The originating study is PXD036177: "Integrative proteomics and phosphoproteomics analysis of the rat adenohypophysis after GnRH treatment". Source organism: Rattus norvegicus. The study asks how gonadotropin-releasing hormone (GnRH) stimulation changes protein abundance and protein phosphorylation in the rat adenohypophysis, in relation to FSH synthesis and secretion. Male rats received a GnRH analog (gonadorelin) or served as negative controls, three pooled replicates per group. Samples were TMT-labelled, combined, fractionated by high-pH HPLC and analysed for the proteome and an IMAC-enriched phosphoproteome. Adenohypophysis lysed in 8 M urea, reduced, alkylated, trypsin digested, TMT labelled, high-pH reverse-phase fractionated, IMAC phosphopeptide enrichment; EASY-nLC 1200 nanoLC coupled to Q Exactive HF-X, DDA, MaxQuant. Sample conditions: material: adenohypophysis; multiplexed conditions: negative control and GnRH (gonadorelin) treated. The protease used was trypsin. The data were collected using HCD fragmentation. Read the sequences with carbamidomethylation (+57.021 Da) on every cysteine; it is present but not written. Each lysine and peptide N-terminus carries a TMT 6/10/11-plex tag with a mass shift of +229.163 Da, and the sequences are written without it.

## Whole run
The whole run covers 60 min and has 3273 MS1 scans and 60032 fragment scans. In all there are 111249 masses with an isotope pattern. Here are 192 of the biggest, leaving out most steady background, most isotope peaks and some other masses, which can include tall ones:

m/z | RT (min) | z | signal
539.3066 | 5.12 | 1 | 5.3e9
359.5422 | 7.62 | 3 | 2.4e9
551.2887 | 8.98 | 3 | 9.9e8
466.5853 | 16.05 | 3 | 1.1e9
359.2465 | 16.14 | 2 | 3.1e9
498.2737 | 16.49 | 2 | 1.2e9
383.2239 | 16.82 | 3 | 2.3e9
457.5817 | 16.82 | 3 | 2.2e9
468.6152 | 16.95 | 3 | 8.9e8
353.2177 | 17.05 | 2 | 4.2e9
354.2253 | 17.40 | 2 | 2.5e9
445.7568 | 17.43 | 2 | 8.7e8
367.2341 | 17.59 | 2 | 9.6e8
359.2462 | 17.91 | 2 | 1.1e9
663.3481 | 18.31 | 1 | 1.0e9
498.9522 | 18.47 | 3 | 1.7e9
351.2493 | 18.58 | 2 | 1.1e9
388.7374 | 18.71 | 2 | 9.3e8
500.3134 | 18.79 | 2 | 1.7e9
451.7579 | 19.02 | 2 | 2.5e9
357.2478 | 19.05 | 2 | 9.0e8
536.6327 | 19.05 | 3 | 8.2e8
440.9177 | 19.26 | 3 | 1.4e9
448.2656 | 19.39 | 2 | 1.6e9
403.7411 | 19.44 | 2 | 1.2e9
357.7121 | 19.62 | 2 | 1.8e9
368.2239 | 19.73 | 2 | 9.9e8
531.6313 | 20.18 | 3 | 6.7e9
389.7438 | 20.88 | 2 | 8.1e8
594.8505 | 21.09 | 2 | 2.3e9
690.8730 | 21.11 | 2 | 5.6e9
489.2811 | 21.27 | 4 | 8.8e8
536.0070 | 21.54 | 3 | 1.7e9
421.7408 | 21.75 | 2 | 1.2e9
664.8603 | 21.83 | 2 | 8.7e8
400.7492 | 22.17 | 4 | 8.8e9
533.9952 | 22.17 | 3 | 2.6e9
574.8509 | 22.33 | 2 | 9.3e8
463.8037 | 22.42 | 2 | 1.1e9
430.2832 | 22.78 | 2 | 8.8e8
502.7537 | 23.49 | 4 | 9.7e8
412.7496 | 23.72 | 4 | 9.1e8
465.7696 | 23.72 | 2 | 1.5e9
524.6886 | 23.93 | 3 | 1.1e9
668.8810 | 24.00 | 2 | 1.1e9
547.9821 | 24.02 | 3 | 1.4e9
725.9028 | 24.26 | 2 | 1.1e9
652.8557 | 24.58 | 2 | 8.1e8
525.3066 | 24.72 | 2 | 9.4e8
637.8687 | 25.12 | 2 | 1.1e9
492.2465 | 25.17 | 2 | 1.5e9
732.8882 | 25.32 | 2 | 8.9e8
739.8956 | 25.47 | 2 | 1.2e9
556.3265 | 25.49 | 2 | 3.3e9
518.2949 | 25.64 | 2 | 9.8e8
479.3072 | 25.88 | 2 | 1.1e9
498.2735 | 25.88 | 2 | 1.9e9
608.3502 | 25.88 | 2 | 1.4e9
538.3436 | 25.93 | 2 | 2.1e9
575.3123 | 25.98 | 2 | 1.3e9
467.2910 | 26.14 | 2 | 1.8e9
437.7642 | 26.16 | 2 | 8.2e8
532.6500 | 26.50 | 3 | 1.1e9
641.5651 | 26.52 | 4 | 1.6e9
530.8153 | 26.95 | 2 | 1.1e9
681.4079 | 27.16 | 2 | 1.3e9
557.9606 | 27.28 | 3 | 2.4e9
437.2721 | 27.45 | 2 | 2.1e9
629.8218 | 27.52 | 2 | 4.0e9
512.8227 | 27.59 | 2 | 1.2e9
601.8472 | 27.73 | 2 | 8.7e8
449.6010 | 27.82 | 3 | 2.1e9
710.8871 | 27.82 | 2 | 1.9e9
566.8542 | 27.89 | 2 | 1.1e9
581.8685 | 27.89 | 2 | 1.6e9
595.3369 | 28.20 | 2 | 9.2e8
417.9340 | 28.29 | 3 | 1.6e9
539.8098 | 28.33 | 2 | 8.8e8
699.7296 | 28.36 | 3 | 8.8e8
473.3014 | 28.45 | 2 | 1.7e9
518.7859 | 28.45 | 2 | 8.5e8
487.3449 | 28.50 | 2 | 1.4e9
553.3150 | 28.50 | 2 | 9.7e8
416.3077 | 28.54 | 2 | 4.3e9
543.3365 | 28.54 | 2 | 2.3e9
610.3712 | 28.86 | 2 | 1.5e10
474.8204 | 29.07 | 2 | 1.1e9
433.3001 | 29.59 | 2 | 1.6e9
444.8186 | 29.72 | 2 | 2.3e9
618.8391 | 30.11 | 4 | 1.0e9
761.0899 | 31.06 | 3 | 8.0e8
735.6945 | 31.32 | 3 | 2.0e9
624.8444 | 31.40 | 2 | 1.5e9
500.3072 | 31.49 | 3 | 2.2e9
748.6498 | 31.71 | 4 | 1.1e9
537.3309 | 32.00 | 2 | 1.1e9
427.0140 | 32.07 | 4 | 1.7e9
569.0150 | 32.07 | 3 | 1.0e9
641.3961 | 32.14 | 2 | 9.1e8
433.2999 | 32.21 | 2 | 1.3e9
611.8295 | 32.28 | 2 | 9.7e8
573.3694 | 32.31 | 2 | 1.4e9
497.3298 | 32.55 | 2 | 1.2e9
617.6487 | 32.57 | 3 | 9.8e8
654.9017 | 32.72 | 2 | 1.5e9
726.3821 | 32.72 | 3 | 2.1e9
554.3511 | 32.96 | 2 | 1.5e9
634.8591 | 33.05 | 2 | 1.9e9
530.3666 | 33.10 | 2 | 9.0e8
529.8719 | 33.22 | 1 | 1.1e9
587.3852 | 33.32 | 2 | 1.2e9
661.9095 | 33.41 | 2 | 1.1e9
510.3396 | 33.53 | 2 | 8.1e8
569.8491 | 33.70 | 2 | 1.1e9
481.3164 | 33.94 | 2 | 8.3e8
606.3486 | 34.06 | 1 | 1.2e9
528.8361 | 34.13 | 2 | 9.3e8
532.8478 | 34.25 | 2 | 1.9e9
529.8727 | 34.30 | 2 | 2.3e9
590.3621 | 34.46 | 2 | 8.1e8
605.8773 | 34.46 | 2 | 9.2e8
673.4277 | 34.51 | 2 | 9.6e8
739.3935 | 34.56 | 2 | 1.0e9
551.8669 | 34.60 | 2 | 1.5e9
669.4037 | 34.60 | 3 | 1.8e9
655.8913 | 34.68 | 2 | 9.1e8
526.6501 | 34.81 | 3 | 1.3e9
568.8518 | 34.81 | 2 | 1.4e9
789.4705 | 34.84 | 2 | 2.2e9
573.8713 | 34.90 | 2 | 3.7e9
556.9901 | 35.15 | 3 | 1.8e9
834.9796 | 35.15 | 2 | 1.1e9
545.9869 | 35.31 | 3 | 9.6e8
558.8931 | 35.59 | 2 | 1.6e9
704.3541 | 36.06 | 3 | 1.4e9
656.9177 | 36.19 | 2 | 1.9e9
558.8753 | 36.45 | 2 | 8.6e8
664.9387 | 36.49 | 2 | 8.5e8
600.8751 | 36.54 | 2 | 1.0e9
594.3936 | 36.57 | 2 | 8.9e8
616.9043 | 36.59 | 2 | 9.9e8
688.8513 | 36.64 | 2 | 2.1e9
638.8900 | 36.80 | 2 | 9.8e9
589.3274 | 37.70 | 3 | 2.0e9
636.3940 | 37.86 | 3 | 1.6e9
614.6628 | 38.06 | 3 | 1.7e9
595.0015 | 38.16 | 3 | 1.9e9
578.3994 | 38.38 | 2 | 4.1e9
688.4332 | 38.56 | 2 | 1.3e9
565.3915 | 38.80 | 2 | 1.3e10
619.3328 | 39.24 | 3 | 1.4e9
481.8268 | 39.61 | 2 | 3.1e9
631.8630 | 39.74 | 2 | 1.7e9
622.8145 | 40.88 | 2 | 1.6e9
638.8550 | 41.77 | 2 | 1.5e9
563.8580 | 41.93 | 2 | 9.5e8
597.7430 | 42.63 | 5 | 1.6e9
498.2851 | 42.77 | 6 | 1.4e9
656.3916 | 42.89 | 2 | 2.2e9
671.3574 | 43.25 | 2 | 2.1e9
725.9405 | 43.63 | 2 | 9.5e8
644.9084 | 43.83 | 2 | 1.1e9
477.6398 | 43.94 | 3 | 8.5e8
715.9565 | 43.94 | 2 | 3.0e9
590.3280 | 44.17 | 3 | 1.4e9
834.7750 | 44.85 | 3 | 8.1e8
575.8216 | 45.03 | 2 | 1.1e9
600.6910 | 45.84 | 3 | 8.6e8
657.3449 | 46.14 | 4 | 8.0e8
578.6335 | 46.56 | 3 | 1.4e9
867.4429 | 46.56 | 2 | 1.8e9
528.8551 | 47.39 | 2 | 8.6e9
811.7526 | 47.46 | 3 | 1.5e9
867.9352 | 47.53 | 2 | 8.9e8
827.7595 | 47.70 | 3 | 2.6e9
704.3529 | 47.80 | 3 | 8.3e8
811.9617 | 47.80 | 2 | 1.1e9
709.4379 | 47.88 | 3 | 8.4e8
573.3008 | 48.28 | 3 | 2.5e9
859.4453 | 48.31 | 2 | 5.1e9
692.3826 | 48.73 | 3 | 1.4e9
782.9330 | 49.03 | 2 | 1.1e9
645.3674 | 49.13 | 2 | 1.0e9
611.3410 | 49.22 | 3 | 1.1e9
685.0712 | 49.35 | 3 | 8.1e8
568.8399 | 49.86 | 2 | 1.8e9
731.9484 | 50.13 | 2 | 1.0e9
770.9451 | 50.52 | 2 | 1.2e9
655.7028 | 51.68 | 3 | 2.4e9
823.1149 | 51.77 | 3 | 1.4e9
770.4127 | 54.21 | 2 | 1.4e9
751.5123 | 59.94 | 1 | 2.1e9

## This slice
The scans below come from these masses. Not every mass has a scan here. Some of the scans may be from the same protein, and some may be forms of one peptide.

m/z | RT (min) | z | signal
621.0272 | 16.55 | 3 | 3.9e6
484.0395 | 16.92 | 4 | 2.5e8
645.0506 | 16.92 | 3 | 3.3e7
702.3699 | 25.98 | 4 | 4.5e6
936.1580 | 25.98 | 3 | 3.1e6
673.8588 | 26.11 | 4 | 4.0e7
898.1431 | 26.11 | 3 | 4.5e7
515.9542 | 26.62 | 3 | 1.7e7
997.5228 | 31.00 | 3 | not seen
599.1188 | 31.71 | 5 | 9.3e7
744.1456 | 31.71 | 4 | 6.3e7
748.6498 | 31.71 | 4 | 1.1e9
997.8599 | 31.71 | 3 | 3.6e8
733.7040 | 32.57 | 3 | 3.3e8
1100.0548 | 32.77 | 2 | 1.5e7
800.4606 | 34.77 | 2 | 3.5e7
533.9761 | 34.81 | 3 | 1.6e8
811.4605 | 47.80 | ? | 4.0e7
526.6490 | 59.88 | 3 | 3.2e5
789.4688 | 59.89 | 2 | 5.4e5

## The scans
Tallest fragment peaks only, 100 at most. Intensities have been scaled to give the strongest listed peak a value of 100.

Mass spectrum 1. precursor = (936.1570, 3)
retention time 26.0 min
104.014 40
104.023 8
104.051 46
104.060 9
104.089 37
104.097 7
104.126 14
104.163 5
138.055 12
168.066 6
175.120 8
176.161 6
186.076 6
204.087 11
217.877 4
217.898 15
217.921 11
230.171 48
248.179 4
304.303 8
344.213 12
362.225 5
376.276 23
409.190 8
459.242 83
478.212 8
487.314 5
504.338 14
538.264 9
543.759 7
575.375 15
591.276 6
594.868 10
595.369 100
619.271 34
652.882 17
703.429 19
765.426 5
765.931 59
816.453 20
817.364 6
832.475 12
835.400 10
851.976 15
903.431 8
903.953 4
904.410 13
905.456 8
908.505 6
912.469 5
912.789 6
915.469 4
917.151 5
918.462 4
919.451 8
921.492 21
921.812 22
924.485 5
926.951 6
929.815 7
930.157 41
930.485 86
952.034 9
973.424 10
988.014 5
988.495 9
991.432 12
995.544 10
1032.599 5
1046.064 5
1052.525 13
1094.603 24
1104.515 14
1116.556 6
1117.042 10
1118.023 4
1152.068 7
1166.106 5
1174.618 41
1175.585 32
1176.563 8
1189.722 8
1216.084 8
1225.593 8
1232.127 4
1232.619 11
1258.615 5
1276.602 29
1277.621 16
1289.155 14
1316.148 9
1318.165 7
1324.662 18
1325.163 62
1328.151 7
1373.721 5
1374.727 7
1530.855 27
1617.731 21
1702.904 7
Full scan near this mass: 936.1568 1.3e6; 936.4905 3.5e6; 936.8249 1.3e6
Matched peaks:
| m/z | ion |
|---|---|
| 376.276 | y1 |
| 504.338 | y2 |
| 575.375 | y3 |
| 703.429 | y4 |
| 832.475 | y5 |
| 1189.722 | y6 |
| 595.369 | y6^2+ |
| 652.882 | y7^2+ |
| 1530.855 | y9 |
| 765.931 | y9^2+ |
| 816.453 | y10^2+ |
| 1702.904 | y11 |
| 851.976 | y11^2+ |
| 908.505 | y12^2+ |
| 952.034 | y13^2+ |
| 995.544 | y14^2+ |
| 1046.064 | y15^2+ |
| 1094.603 | y16^2+ |
| 1174.618 | y17^2+ |
| 1232.127 | y18^2+ |
| 344.213 | b1 |
| 459.242 | b2 |
| 619.271 | b3 |
| 817.364 | b5 |
| 904.410 | b6 |
| 991.432 | b7 |
| 1104.515 | b8 |
| 1276.602 | b10 |
| 1617.731 | b13 |
| 988.014 | b14^2+ |
| 1052.525 | b15^2+ |
| 1116.556 | b16^2+ |
| 1152.068 | b17^2+ |
| 1216.084 | b18^2+ |
| 487.314 | y2-17 |
| 1166.106 | y17-17^2+ |
| 973.424 | b7-18 |
| 1258.615 | b10-18 |
| 591.276 | a3 |
| 930.157 | parent-18^3+ |
| 930.485 | parent-17^3+ |
| 230.171 | intact tag |
| 1232.619 | y18^2+ iso1 |
Matches:
  NDCPTSSLATPEDKEQAQK [99%]

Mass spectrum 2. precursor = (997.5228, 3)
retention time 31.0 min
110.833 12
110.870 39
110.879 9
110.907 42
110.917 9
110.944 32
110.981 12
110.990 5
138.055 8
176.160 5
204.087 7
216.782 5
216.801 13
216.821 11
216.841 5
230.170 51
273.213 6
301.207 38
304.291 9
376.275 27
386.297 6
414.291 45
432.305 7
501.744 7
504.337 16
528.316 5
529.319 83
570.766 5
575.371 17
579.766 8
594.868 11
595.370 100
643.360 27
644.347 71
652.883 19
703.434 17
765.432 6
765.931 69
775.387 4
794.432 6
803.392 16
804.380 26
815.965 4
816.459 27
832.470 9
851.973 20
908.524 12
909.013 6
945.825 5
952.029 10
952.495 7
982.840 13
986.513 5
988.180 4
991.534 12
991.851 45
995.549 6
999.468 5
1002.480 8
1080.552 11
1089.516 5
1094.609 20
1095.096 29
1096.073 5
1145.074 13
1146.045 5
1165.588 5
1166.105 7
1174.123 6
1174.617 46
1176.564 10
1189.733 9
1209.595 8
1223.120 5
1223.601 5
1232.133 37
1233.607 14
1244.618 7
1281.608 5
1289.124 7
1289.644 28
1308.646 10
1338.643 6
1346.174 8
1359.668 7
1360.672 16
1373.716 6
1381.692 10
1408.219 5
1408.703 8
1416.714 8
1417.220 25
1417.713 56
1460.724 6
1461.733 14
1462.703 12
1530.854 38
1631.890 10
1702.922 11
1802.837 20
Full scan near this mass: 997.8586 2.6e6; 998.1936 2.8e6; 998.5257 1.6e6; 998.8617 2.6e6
Compared with scan 1, this peptide measures about 184.10 Da heavier. Shared peaks include scan 1's y11, y11^2+, y12^2+, y13^2+, y14^2+, y16^2+, y17^2+ and y18^2+. Shifted by that mass: scan 1's b10 to 1460.724 (b12 here).
Matched peaks:
| m/z | ion |
|---|---|
| 376.275 | y1 |
| 504.337 | y2 |
| 575.371 | y3 |
| 703.434 | y4 |
| 832.470 | y5 |
| 1189.733 | y6 |
| 595.370 | y6^2+ |
| 652.883 | y7^2+ |
| 1530.854 | y9 |
| 765.931 | y9^2+ |
| 1631.890 | y10 |
| 816.459 | y10^2+ |
| 1702.922 | y11 |
| 851.973 | y11^2+ |
| 908.524 | y12^2+ |
| 952.029 | y13^2+ |
| 995.549 | y14^2+ |
| 1094.609 | y16^2+ |
| 1174.617 | y17^2+ |
| 1232.133 | y18^2+ |
| 301.207 | b1 |
| 414.291 | b2 |
| 643.360 | b4 |
| 803.392 | b5 |
| 1359.668 | b11 |
| 1460.724 | b12 |
| 1166.105 | y17-17^2+ |
| 1223.120 | y18-18^2+ |
| 1223.601 | y18-17^2+ |
| 273.213 | a1 |
| 386.297 | a2 |
| 991.534 | parent-18^3+ |
| 991.851 | parent-17^3+ |
| 230.170 | intact tag |
Matches:
  AINDCPTSSLATPEDKEQAQK [90%]

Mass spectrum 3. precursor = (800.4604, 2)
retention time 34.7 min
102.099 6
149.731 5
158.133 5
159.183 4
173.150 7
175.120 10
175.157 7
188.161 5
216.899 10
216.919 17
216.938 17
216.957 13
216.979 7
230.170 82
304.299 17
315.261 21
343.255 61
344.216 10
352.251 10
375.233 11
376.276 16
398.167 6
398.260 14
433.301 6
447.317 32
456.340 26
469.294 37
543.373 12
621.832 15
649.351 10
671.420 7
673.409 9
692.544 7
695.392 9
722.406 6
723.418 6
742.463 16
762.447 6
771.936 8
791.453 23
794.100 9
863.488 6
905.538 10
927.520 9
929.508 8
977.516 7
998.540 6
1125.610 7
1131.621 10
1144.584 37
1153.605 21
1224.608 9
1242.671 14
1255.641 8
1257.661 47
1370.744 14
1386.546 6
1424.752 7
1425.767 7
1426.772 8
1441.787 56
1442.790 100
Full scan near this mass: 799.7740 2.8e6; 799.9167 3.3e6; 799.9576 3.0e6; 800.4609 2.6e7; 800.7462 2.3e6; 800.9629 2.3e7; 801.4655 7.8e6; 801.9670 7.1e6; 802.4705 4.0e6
Matched peaks:
| m/z | ion |
|---|---|
| 376.276 | y1 |
| 447.317 | y2 |
| 695.392 | y4 |
| 929.508 | y6 |
| 1144.584 | y8 |
| 1257.661 | y9 |
| 343.255 | b1 |
| 456.340 | b2 |
| 543.373 | b3 |
| 671.420 | b4 |
| 742.463 | b5 |
| 905.538 | b6 |
| 1153.605 | b8 |
| 315.261 | a1 |
| 1125.610 | a8 |
| 791.453 | parent-18^2+ |
| 230.170 | intact tag |
Matches:
  IISQAYPEAK and a sodium ion in place of a proton (+21.982 Da), position not fixed by the fragments [90%]

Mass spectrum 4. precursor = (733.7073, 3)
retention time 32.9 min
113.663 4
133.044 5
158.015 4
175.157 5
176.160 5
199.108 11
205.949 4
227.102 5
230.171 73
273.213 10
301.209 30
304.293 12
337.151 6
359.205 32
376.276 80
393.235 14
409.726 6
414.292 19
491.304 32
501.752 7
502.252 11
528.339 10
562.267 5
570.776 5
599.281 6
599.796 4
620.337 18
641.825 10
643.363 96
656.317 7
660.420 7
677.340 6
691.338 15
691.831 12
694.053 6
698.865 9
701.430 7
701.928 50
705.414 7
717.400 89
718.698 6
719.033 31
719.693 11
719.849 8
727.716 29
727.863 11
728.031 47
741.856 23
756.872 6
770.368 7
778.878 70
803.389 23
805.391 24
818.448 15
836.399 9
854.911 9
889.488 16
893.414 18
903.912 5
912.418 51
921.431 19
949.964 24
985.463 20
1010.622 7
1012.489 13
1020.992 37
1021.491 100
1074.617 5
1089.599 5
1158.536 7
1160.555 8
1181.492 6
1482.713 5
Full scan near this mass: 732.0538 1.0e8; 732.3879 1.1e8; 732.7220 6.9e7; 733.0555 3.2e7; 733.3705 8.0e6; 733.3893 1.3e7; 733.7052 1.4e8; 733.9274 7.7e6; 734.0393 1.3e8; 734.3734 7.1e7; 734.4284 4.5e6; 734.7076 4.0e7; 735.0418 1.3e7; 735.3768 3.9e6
Matched peaks: nothing assigned
Matches: no reliable match

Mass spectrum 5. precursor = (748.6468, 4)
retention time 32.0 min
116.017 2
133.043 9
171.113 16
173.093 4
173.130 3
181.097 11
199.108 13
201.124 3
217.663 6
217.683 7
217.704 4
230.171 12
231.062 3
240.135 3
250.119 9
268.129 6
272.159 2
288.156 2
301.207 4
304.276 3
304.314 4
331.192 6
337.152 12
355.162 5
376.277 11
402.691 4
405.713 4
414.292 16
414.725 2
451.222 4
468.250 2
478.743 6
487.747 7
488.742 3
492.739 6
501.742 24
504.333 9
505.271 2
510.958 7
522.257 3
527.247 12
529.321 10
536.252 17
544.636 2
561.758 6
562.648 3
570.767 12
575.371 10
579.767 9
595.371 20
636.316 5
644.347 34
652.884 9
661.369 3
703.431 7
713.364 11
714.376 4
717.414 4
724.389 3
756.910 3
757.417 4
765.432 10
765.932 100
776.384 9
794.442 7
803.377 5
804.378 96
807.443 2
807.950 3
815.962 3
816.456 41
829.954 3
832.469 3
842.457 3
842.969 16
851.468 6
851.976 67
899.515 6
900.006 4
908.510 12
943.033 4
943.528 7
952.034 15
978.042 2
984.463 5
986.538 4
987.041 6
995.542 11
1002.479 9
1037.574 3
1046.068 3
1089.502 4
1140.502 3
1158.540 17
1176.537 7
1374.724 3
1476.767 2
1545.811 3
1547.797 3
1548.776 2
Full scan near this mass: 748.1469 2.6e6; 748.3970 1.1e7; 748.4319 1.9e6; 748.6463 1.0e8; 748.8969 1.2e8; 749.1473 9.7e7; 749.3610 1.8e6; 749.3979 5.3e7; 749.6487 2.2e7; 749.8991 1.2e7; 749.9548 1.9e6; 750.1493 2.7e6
Against scan 2, this peptide measures about 1.01 Da heavier. The peaks in common include scan 2's y6^2+, y7^2+, y9^2+, y10^2+, y11^2+, y12^2+, y13^2+ and y14^2+.
Matched peaks:
| m/z | ion |
|---|---|
| 376.277 | y1 |
| 504.333 | y2 |
| 575.371 | y3 |
| 703.431 | y4 |
| 832.469 | y5 |
| 595.371 | y6^2+ |
| 652.884 | y7^2+ |
| 717.414 | y8^2+ |
| 765.932 | y9^2+ |
| 510.958 | y9^3+ |
| 816.456 | y10^2+ |
| 544.636 | y10^3+ |
| 851.976 | y11^2+ |
| 908.510 | y12^2+ |
| 952.034 | y13^2+ |
| 995.542 | y14^2+ |
| 1046.068 | y15^2+ |
| 301.207 | b1 |
| 414.292 | b2 |
| 529.321 | b3 |
| 644.347 | b4 |
| 804.378 | b5 |
| 1002.479 | b7 |
| 1089.502 | b8 |
| 1176.537 | b9 |
| 757.417 | y9-17^2+ |
| 807.443 | y10-18^2+ |
| 807.950 | y10-17^2+ |
| 842.969 | y11-18^2+ |
| 899.515 | y12-18^2+ |
| 900.006 | y12-17^2+ |
| 943.033 | y13-18^2+ |
| 943.528 | y13-17^2+ |
| 986.538 | y14-18^2+ |
| 987.041 | y14-17^2+ |
| 984.463 | b7-18 |
| 1158.540 | b9-18 |
| 776.384 | a5 |
| 171.113 | internal PT-28 |
| 173.093 | internal AT |
| 173.130 | internal SL-28 |
| 181.097 | internal PT-18 |
| 199.108 | internal PT |
| 201.124 | internal SL |
| 231.062 | internal N(+0.98)D |
| 272.159 | internal SLA |
| 288.156 | internal SSL |
| 133.043 | C(cam) immonium |
| 230.171 | intact tag |
Matches:
  AIN(+0.98)DCPTSSLATPEDKEQAQK [99%]

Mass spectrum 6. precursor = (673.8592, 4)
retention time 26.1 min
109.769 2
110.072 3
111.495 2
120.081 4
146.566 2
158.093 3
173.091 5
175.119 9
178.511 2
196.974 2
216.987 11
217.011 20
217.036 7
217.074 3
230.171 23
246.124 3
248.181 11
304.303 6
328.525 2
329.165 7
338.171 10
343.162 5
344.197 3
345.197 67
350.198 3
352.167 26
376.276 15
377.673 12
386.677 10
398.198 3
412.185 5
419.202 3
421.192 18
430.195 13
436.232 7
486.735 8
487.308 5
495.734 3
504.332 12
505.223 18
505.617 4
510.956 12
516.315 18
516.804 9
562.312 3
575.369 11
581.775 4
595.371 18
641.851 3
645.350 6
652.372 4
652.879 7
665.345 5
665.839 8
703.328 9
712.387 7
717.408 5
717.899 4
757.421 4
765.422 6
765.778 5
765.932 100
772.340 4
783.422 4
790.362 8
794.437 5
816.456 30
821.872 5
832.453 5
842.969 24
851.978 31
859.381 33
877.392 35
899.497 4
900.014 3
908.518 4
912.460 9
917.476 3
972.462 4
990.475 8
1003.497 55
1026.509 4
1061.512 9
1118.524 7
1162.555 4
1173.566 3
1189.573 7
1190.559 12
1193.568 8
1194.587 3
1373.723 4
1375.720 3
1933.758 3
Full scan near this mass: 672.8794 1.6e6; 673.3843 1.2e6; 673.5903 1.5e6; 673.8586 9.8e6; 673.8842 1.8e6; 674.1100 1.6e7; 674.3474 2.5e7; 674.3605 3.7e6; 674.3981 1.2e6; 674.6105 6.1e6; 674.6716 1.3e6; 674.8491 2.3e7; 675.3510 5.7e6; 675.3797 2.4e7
Compared with scan 1, the neutral mass is about 114.04 Da lighter. Recurring here: that scan's y2, y3, y6^2+, y7^2+, y9^2+, y10^2+, y11^2+ and y12^2+. Moved by the same mass: that scan's b2 to 345.197 (b1 here), b3 to 505.223 (b2 here), b5 to 703.328 (b4 here), b6 to 790.362 (b5 here), b7 to 877.392 (b6 here).
Matched peaks:
| m/z | ion |
|---|---|
| 376.276 | y1 |
| 504.332 | y2 |
| 575.369 | y3 |
| 595.371 | y6^2+ |
| 652.879 | y7^2+ |
| 717.408 | y8^2+ |
| 765.932 | y9^2+ |
| 510.956 | y9^3+ |
| 816.456 | y10^2+ |
| 851.978 | y11^2+ |
| 908.518 | y12^2+ |
| 783.422 | y17^3+ |
| 345.197 | b1 |
| 505.223 | b2 |
| 703.328 | b4 |
| 790.362 | b5 |
| 877.392 | b6 |
| 990.475 | b7 |
| 1061.512 | b8 |
| 1162.555 | b9 |
| 487.308 | y2-17 |
| 757.421 | y9-17^2+ |
| 842.969 | y11-18^2+ |
| 899.497 | y12-18^2+ |
| 900.014 | y12-17^2+ |
| 772.340 | b5-18 |
| 859.381 | b6-18 |
| 972.462 | b7-18 |
| 173.091 | internal AT |
| 230.171 | intact tag |
Matches:
  DCPTSSLATPEDKEQAQK [99%]

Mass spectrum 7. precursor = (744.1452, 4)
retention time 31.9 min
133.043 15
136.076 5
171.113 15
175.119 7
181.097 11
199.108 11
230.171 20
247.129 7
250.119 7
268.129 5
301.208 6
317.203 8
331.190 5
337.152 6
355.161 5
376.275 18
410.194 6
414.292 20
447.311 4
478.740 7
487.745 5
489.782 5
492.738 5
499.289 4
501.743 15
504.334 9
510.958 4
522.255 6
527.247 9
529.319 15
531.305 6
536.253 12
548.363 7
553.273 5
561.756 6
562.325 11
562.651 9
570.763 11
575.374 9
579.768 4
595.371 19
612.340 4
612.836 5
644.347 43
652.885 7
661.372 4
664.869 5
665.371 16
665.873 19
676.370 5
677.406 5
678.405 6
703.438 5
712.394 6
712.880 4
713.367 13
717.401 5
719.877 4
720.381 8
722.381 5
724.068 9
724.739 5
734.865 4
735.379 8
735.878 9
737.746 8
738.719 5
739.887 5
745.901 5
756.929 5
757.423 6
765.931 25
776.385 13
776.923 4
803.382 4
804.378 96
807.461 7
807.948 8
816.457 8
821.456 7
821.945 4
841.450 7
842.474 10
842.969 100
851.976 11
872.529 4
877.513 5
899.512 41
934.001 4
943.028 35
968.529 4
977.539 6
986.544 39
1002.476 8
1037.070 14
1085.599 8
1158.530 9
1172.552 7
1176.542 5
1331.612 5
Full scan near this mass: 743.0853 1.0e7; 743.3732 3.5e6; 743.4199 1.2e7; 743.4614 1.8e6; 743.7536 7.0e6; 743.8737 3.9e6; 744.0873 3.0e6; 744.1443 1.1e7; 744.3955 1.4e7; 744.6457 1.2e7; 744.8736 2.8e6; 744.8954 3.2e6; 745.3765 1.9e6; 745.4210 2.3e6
Relative to scan 2, this peptide measures about 16.99 Da lighter. The peaks in common include that scan's y2, y3, y4, y6^2+, y7^2+, y9^2+, y10^2+ and y11^2+.
Matched peaks:
| m/z | ion |
|---|---|
| 376.275 | y1 |
| 504.334 | y2 |
| 575.374 | y3 |
| 703.438 | y4 |
| 595.371 | y6^2+ |
| 652.885 | y7^2+ |
| 717.401 | y8^2+ |
| 765.931 | y9^2+ |
| 510.958 | y9^3+ |
| 816.457 | y10^2+ |
| 851.976 | y11^2+ |
| 301.208 | b1 |
| 414.292 | b2 |
| 1158.530 | b9 |
| 756.929 | y9-18^2+ |
| 757.423 | y9-17^2+ |
| 807.948 | y10-17^2+ |
| 842.969 | y11-18^2+ |
| 899.512 | y12-18^2+ |
| 943.028 | y13-18^2+ |
| 986.544 | y14-18^2+ |
| 1037.070 | y15-18^2+ |
| 1085.599 | y16-18^2+ |
| 739.887 | parent-17^4+ |
| 133.043 | C(cam) immonium |
| 230.171 | intact tag |
Matches:
  AIN(-17.03)DCPTSSLATPEDKEQAQK [60%]
  none of these [40%]

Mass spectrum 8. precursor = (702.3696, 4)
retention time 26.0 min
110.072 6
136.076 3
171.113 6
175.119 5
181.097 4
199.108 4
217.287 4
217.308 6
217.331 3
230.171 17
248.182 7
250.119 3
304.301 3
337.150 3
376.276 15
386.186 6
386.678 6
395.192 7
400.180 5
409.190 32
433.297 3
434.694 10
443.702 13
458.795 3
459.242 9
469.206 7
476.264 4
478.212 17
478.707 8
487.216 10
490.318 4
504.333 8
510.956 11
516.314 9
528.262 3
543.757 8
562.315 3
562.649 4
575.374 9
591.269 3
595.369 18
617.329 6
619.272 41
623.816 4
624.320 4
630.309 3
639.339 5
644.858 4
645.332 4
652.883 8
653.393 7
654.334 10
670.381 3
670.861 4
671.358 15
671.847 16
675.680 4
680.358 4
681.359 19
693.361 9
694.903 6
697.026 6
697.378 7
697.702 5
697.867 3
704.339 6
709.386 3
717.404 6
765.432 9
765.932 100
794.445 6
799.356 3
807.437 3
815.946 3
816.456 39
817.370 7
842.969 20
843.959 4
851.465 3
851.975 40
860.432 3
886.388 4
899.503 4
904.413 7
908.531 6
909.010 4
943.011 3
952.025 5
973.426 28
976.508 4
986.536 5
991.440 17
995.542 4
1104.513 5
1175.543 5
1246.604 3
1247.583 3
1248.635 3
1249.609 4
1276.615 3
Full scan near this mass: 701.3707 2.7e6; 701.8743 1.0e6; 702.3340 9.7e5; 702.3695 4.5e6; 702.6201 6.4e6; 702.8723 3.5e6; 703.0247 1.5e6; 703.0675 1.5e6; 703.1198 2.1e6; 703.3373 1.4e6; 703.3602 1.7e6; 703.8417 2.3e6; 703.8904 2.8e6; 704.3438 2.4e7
Same neutral mass as scan 1, at another charge and at about the same time. Recurring here: scan 1's y3, y6^2+, y7^2+, y9^2+, y10^2+, y11^2+, y13^2+ and y14^2+.
Matched peaks:
| m/z | ion |
|---|---|
| 376.276 | y1 |
| 504.333 | y2 |
| 575.374 | y3 |
| 595.369 | y6^2+ |
| 652.883 | y7^2+ |
| 717.404 | y8^2+ |
| 765.932 | y9^2+ |
| 510.956 | y9^3+ |
| 816.456 | y10^2+ |
| 851.975 | y11^2+ |
| 952.025 | y13^2+ |
| 995.542 | y14^2+ |
| 459.242 | b2 |
| 619.272 | b3 |
| 817.370 | b5 |
| 904.413 | b6 |
| 991.440 | b7 |
| 1104.513 | b8 |
| 1175.543 | b9 |
| 1276.615 | b10 |
| 807.437 | y10-18^2+ |
| 842.969 | y11-18^2+ |
| 899.503 | y12-18^2+ |
| 943.011 | y13-18^2+ |
| 986.536 | y14-18^2+ |
| 799.356 | b5-18 |
| 886.388 | b6-18 |
| 973.426 | b7-18 |
| 591.269 | a3 |
| 697.867 | parent-18^4+ |
| 171.113 | internal PT-28 |
| 181.097 | internal PT-18 |
| 199.108 | internal PT |
| 230.171 | intact tag |
Matches:
  NDCPTSSLATPEDKEQAQK [99%]

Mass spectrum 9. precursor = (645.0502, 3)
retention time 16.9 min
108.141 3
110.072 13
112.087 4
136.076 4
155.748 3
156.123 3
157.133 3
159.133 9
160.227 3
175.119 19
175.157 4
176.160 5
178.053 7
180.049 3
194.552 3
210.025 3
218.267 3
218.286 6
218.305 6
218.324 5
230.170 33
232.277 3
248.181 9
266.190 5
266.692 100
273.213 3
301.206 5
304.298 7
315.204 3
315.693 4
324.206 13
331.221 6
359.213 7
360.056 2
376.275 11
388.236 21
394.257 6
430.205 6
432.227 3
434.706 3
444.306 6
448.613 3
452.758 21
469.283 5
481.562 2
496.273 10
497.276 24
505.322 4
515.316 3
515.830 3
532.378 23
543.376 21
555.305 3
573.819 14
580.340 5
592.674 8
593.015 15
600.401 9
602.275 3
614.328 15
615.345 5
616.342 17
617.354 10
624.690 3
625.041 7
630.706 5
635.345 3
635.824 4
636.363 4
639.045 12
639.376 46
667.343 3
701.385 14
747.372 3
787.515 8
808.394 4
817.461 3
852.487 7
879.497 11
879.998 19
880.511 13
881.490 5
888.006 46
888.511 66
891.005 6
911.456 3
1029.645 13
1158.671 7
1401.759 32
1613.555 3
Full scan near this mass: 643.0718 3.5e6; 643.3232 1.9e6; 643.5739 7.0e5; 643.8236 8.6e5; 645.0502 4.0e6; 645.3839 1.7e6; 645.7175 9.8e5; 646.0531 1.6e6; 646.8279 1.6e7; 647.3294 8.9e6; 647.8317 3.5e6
Matched peaks:
| m/z | ion |
|---|---|
| 175.119 | y1 |
| 532.378 | y2 |
| 266.692 | y2^2+ |
| 324.206 | y3^2+ |
| 388.236 | y4^2+ |
| 452.758 | y5^2+ |
| 573.819 | y7^2+ |
| 301.206 | b1 |
| 787.515 | b3 |
| 394.257 | b3^2+ |
| 1029.645 | b5 |
| 515.316 | b5^2+ |
| 1158.671 | b6 |
| 1401.759 | b8 |
| 701.385 | b8^2+ |
| 879.998 | b9^2+ |
| 315.693 | y3-17^2+ |
| 273.213 | a1 |
| 639.045 | parent-18^3+ |
| 639.376 | parent-17^3+ |
| 112.087 | R-17 immonium |
| 230.170 | intact tag |
Matches:
  AKEIEEQN(+0.98)KR [98%]

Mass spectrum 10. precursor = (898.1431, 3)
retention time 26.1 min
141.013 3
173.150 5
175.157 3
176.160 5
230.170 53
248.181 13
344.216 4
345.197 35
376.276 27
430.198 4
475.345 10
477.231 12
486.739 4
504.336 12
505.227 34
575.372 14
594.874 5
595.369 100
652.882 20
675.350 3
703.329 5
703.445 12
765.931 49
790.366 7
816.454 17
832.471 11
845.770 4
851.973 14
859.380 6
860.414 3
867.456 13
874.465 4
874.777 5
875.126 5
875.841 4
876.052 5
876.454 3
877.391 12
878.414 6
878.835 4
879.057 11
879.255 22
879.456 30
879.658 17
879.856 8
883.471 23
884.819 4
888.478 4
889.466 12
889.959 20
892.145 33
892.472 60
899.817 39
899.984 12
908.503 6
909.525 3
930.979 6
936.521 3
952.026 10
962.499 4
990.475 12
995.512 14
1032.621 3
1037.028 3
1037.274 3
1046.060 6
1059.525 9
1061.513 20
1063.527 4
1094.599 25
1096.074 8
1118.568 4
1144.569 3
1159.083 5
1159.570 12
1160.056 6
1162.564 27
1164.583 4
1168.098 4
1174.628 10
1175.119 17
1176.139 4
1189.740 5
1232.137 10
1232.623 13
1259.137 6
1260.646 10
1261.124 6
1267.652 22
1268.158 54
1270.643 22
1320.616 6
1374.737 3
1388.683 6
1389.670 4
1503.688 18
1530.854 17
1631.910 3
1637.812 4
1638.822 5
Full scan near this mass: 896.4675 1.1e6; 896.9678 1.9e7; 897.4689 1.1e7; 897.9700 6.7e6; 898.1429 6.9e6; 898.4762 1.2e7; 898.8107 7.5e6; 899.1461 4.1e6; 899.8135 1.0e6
The same neutral mass as scan 6, at another charge and at about the same time. Recurring here: scan 6's y1, y2, y3, y6^2+, y7^2+, y9^2+, y10^2+ and y11^2+.
Matched peaks:
| m/z | ion |
|---|---|
| 376.276 | y1 |
| 504.336 | y2 |
| 575.372 | y3 |
| 832.471 | y5 |
| 1189.740 | y6 |
| 595.369 | y6^2+ |
| 652.882 | y7^2+ |
| 1530.854 | y9 |
| 765.931 | y9^2+ |
| 1631.910 | y10 |
| 816.454 | y10^2+ |
| 851.973 | y11^2+ |
| 952.026 | y13^2+ |
| 1046.060 | y15^2+ |
| 1094.599 | y16^2+ |
| 345.197 | b1 |
| 505.227 | b2 |
| 703.329 | b4 |
| 790.366 | b5 |
| 877.391 | b6 |
| 990.475 | b7 |
| 1061.513 | b8 |
| 1162.564 | b9 |
| 1503.688 | b12 |
| 930.979 | b13^2+ |
| 1059.525 | b15^2+ |
| 1159.083 | b17^2+ |
| 859.380 | b6-18 |
| 477.231 | a2 |
| 892.145 | parent-18^3+ |
| 892.472 | parent-17^3+ |
| 230.170 | intact tag |
Matches:
  DCPTSSLATPEDKEQAQK [99%]

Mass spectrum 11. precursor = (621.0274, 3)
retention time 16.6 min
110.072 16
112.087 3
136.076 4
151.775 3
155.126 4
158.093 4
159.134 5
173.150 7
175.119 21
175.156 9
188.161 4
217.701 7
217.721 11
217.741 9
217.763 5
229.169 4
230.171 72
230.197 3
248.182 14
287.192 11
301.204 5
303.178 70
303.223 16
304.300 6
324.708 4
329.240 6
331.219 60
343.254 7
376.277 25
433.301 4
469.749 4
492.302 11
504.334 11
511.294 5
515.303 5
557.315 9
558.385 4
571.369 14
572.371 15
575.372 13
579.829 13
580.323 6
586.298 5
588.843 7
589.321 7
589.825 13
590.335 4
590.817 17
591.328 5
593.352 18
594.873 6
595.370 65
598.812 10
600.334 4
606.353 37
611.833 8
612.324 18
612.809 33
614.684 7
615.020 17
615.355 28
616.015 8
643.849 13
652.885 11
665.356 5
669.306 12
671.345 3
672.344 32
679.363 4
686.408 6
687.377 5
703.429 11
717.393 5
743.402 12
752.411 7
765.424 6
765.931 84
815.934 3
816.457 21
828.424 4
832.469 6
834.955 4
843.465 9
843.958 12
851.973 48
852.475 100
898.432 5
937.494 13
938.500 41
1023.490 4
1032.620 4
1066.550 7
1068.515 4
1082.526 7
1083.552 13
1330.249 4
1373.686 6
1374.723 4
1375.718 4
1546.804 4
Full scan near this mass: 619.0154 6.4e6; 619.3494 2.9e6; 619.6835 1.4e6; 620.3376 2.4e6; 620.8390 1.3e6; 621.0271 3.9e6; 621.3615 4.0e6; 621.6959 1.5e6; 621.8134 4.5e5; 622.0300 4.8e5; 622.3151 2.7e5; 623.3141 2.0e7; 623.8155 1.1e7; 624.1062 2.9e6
Compared with scan 10, this peptide measures about 831.35 Da lighter. The peaks in common include scan 10's y1, y2, y3, y5, y6^2+, y7^2+ and y9^2+. Moved by the same mass, divided by the ion's charge: scan 10's b9 to 331.219 (b1 here), b12 to 672.344 (b4 here), b13^2+ to 515.303 (b5^2+ here), b15^2+ to 643.849 (b7^2+ here), b17^2+ to 743.402 (b9^2+ here).
Matched peaks:
| m/z | ion |
|---|---|
| 376.277 | y1 |
| 504.334 | y2 |
| 575.372 | y3 |
| 703.429 | y4 |
| 832.469 | y5 |
| 595.370 | y6^2+ |
| 652.885 | y7^2+ |
| 717.393 | y8^2+ |
| 765.931 | y9^2+ |
| 331.219 | b1 |
| 557.315 | b3 |
| 672.344 | b4 |
| 515.303 | b5^2+ |
| 579.829 | b6^2+ |
| 643.849 | b7^2+ |
| 679.363 | b8^2+ |
| 743.402 | b9^2+ |
| 686.408 | y4-17 |
| 303.223 | a1 |
| 615.020 | parent-18^3+ |
| 615.355 | parent-17^3+ |
| 230.171 | intact tag |
Matches:
  TPEDKEQAQK [99%]

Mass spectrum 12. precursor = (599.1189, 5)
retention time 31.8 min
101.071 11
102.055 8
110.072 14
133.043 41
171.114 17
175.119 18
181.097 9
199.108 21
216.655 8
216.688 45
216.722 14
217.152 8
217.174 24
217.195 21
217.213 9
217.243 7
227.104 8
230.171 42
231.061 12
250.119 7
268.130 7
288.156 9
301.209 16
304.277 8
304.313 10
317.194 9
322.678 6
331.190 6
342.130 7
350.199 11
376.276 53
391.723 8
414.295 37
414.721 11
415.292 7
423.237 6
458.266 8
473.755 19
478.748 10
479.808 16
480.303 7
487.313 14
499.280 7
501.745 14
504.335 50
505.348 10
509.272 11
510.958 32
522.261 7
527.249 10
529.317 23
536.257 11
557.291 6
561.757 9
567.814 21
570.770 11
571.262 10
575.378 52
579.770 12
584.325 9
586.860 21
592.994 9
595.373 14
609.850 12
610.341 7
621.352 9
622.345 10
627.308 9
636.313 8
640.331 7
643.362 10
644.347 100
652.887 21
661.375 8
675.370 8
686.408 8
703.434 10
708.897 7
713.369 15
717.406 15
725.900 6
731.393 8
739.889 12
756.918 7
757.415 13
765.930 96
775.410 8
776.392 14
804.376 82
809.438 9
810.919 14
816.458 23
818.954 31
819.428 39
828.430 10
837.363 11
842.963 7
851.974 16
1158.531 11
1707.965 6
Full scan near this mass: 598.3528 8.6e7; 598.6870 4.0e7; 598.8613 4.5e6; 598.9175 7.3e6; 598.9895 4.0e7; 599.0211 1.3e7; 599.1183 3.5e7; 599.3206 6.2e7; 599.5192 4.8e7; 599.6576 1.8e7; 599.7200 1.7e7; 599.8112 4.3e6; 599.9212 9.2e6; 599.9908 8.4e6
The same neutral mass as scan 5, at another charge and at about the same time. Shared peaks include scan 5's y4, y6^2+, y7^2+, y8^2+, y9^2+, y9^3+, y10^2+ and y11^2+.
Matched peaks:
| m/z | ion |
|---|---|
| 376.276 | y1 |
| 504.335 | y2 |
| 575.378 | y3 |
| 703.434 | y4 |
| 595.373 | y6^2+ |
| 652.887 | y7^2+ |
| 717.406 | y8^2+ |
| 765.930 | y9^2+ |
| 510.958 | y9^3+ |
| 816.458 | y10^2+ |
| 851.974 | y11^2+ |
| 301.209 | b1 |
| 414.295 | b2 |
| 529.317 | b3 |
| 644.347 | b4 |
| 804.376 | b5 |
| 487.313 | y2-17 |
| 686.408 | y4-17 |
| 586.860 | y6-17^2+ |
| 708.897 | y8-17^2+ |
| 756.918 | y9-18^2+ |
| 757.415 | y9-17^2+ |
| 842.963 | y11-18^2+ |
| 1158.531 | b9-18 |
| 171.114 | internal PT-28 |
| 181.097 | internal PT-18 |
| 199.108 | internal PT |
| 227.104 | internal PE |
| 231.061 | internal N(+0.98)D |
| 288.156 | internal SSL |
| 342.130 | internal PED |
| 557.291 | internal PTSSLA |
| 828.430 | internal PEDKE |
| 101.071 | Q immonium |
| 102.055 | E immonium |
| 133.043 | C(cam) immonium |
| 230.171 | intact tag |
Matches:
  AIN(+0.98)DCPTSSLATPEDKEQAQK [99%]

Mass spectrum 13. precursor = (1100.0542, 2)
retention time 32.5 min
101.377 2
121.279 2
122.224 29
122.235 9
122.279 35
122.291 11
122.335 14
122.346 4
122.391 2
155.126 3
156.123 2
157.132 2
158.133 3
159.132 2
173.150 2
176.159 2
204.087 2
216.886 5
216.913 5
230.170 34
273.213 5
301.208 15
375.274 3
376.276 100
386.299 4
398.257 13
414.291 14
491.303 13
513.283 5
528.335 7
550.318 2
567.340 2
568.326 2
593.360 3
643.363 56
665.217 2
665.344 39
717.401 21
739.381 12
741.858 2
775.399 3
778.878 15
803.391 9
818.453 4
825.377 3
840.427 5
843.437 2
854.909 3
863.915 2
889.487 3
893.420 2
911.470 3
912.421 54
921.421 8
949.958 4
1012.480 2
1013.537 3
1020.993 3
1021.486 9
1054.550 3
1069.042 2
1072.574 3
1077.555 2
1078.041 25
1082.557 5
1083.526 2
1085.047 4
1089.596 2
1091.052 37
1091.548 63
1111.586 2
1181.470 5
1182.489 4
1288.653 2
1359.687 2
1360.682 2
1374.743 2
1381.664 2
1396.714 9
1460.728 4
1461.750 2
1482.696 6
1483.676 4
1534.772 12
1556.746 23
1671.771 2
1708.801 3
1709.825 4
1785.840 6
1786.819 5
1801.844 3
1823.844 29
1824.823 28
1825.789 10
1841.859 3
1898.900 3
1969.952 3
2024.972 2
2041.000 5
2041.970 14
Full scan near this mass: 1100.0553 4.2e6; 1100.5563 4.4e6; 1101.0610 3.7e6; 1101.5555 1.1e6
Against scan 2, this peptide measures about 791.45 Da lighter. Shared peaks include scan 2's b1, b2, b4, b5, b11, b12 and y1. Shifted by that mass, divided by the ion's charge: that scan's y10 to 840.427 (y5 here), y11 to 911.470 (y6 here), y17^2+ to 778.878 (y12^2+ here).
Matched peaks:
| m/z | ion |
|---|---|
| 376.276 | y1 |
| 491.303 | y2 |
| 739.381 | y4 |
| 840.427 | y5 |
| 911.470 | y6 |
| 1111.586 | y8 |
| 1396.714 | y11 |
| 1556.746 | y12 |
| 778.878 | y12^2+ |
| 1671.771 | y13 |
| 893.420 | y14^2+ |
| 1898.900 | y15 |
| 949.958 | y15^2+ |
| 301.208 | b1 |
| 414.291 | b2 |
| 528.335 | b3 |
| 643.363 | b4 |
| 803.391 | b5 |
| 1288.653 | b10 |
| 1359.687 | b11 |
| 1460.728 | b12 |
| 1708.801 | b14 |
| 1823.844 | b15 |
| 273.213 | a1 |
| 386.299 | a2 |
| 775.399 | a5 |
| 1091.052 | parent-18^2+ |
| 1091.548 | parent-17^2+ |
| 230.170 | intact tag |
| 1360.682 | b11 iso1 |
Matches:
  AINDCPTSSLATPEDK with a sodium ion in place of a proton (+21.982 Da) (unlocalised) [90%]

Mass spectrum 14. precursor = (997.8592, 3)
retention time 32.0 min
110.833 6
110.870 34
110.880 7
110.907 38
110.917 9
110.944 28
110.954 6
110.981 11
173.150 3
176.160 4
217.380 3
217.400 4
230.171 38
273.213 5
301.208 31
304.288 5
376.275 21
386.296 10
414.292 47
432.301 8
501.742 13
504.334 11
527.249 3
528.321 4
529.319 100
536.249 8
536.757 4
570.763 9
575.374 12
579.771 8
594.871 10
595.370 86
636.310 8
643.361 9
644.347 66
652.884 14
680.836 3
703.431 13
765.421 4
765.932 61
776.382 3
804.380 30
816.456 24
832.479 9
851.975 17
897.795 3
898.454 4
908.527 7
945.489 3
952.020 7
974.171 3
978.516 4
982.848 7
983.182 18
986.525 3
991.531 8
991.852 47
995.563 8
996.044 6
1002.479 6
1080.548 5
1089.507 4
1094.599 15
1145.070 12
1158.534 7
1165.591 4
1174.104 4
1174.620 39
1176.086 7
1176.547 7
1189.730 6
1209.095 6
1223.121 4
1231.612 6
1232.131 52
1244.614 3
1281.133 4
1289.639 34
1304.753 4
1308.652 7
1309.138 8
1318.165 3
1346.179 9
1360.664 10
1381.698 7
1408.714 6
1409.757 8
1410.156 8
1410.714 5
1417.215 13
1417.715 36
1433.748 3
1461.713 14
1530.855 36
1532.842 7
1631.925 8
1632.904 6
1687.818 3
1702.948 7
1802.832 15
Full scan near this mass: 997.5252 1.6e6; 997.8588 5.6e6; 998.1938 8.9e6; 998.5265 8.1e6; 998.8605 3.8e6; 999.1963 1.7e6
The same neutral mass as scan 5, in a different charge state and at about the same time. Shared peaks include that scan's y6^2+, y7^2+, y9^2+, y10^2+, y11^2+, y12^2+, y13^2+ and y14^2+.
Matched peaks:
| m/z | ion |
|---|---|
| 376.275 | y1 |
| 504.334 | y2 |
| 575.374 | y3 |
| 703.431 | y4 |
| 832.479 | y5 |
| 1189.730 | y6 |
| 595.370 | y6^2+ |
| 1304.753 | y7 |
| 652.884 | y7^2+ |
| 1530.855 | y9 |
| 765.932 | y9^2+ |
| 1631.925 | y10 |
| 816.456 | y10^2+ |
| 1702.948 | y11 |
| 851.975 | y11^2+ |
| 908.527 | y12^2+ |
| 952.020 | y13^2+ |
| 995.563 | y14^2+ |
| 1094.599 | y16^2+ |
| 1174.620 | y17^2+ |
| 1232.131 | y18^2+ |
| 1346.179 | y20^2+ |
| 897.795 | y20^3+ |
| 301.208 | b1 |
| 414.292 | b2 |
| 529.319 | b3 |
| 644.347 | b4 |
| 804.380 | b5 |
| 1002.479 | b7 |
| 1089.507 | b8 |
| 1176.547 | b9 |
| 1289.639 | b10 |
| 1360.664 | b11 |
| 1461.713 | b12 |
| 1687.818 | b14 |
| 1802.832 | b15 |
| 1080.548 | b16^2+ |
| 1145.070 | b17^2+ |
| 1209.095 | b18^2+ |
| 1244.614 | b19^2+ |
| 1308.652 | b20^2+ |
| 1165.591 | y17-18^2+ |
| 1223.121 | y18-18^2+ |
| 1281.133 | y19-17^2+ |
| 1158.534 | b9-18 |
| 273.213 | a1 |
| 386.296 | a2 |
| 776.382 | a5 |
| 991.852 | parent-18^3+ |
| 230.171 | intact tag |
Matches:
  AIN(+0.98)DCPTSSLATPEDKEQAQK [99%]

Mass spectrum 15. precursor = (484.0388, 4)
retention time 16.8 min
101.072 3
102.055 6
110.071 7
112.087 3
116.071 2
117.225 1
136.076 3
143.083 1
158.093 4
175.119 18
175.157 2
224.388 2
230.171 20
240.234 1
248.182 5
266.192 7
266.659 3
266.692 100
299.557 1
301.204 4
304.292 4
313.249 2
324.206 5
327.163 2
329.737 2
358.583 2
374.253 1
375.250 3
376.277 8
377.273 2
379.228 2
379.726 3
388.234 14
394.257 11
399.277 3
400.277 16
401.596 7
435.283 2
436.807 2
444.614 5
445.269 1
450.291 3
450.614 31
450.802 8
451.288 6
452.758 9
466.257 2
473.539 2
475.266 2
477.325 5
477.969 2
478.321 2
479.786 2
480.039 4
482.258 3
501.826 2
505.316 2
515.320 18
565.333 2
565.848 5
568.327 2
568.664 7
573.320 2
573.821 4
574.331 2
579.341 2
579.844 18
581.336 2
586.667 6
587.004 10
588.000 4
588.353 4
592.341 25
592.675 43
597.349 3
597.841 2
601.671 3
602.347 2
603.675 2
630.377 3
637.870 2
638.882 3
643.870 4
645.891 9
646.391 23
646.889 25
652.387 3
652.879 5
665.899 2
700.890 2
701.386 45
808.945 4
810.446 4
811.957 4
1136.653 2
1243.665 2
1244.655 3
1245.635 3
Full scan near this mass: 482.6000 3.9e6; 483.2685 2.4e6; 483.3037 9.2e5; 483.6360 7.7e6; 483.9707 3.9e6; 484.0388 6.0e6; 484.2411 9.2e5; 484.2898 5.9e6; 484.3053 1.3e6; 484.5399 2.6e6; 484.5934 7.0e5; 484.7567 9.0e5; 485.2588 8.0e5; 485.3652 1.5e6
Same neutral mass as scan 9, in a different charge state and at about the same time. Recurring here: scan 9's b5^2+, b8^2+, y1, y2^2+, y3^2+, y4^2+, y5^2+ and y7^2+.
Matched peaks:
| m/z | ion |
|---|---|
| 175.119 | y1 |
| 266.692 | y2^2+ |
| 324.206 | y3^2+ |
| 388.234 | y4^2+ |
| 452.758 | y5^2+ |
| 573.821 | y7^2+ |
| 301.204 | b1 |
| 329.737 | b2^2+ |
| 394.257 | b3^2+ |
| 450.802 | b4^2+ |
| 515.320 | b5^2+ |
| 579.844 | b6^2+ |
| 643.870 | b7^2+ |
| 701.386 | b8^2+ |
| 158.093 | y1-17 |
| 630.377 | y3-17 |
| 379.726 | y4-17^2+ |
| 479.786 | parent-17^4+ |
| 101.072 | Q immonium |
| 102.055 | E immonium |
| 112.087 | R-17 immonium |
| 230.171 | intact tag |
| 480.039 | parent-17^4+ iso1 |
Matches:
  AKEIEEQN(+0.98)KR [99%]

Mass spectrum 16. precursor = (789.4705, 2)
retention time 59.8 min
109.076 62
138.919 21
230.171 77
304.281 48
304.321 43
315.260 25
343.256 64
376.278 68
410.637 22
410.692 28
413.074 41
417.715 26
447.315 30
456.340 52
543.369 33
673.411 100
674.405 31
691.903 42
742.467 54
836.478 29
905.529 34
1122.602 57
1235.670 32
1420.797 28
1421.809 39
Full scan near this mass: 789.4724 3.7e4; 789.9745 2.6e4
Relative to scan 3, the neutral mass is about 21.98 Da lighter. Shared peaks include scan 3's b1, b2, b3, b5, b6, y1 and y2. Shifted by that mass: scan 3's y4 to 673.411, y8 to 1122.602.
Matched peaks:
| m/z | ion |
|---|---|
| 376.278 | y1 |
| 447.315 | y2 |
| 673.411 | y4 |
| 836.478 | y5 |
| 1122.602 | y8 |
| 343.256 | b1 |
| 456.340 | b2 |
| 543.369 | b3 |
| 742.467 | b5 |
| 905.529 | b6 |
| 315.260 | a1 |
| 230.171 | intact tag |
Matches:
  IISQAYPEAK [99%]

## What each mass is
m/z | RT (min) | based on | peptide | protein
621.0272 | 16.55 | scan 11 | TPEDKEQAQK | Prl
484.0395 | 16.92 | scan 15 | AKEIEEQN(+0.98)KR | Prl
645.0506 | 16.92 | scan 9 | AKEIEEQN(+0.98)KR | Prl
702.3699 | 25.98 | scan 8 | NDCPTSSLATPEDKEQAQK | Prl
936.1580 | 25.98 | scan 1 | NDCPTSSLATPEDKEQAQK | Prl
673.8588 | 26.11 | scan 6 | DCPTSSLATPEDKEQAQK | Prl
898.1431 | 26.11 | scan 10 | DCPTSSLATPEDKEQAQK | Prl
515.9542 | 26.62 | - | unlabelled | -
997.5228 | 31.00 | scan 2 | AINDCPTSSLATPEDKEQAQK | Prl
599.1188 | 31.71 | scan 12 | AIN(+0.98)DCPTSSLATPEDKEQAQK | Prl
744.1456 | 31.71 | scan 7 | AIN(-17.03)DCPTSSLATPEDKEQAQK (uncertain) | Prl, if the peptide is right
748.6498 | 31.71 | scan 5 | AIN(+0.98)DCPTSSLATPEDKEQAQK | Prl
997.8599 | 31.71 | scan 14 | AIN(+0.98)DCPTSSLATPEDKEQAQK | Prl
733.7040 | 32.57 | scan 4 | unlabelled | -
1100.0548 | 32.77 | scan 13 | AINDCPTSSLATPEDK + a sodium ion in place of a proton (+21.982 Da) (site open) | Prl
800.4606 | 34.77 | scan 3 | IISQAYPEAK plus a sodium ion in place of a proton (+21.982 Da), site not determined | Prl
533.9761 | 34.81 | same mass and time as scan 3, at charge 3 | IISQAYPEAK and a sodium ion in place of a proton (+21.982 Da), position not fixed by the fragments | Prl
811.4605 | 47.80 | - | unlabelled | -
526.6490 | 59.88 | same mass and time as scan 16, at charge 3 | IISQAYPEAK | Prl
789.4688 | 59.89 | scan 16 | IISQAYPEAK | Prl

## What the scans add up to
- Scans 1, 2, 3, 5, 6, 8, 9, 10, 11, 12, 13, 14, 15 and 16: 7 peptides of Prolactin (Prl, P01237). These scans cover residues 81-101, 143-152 and 160-169 of its 226 residues. Scan 7 may belong here too.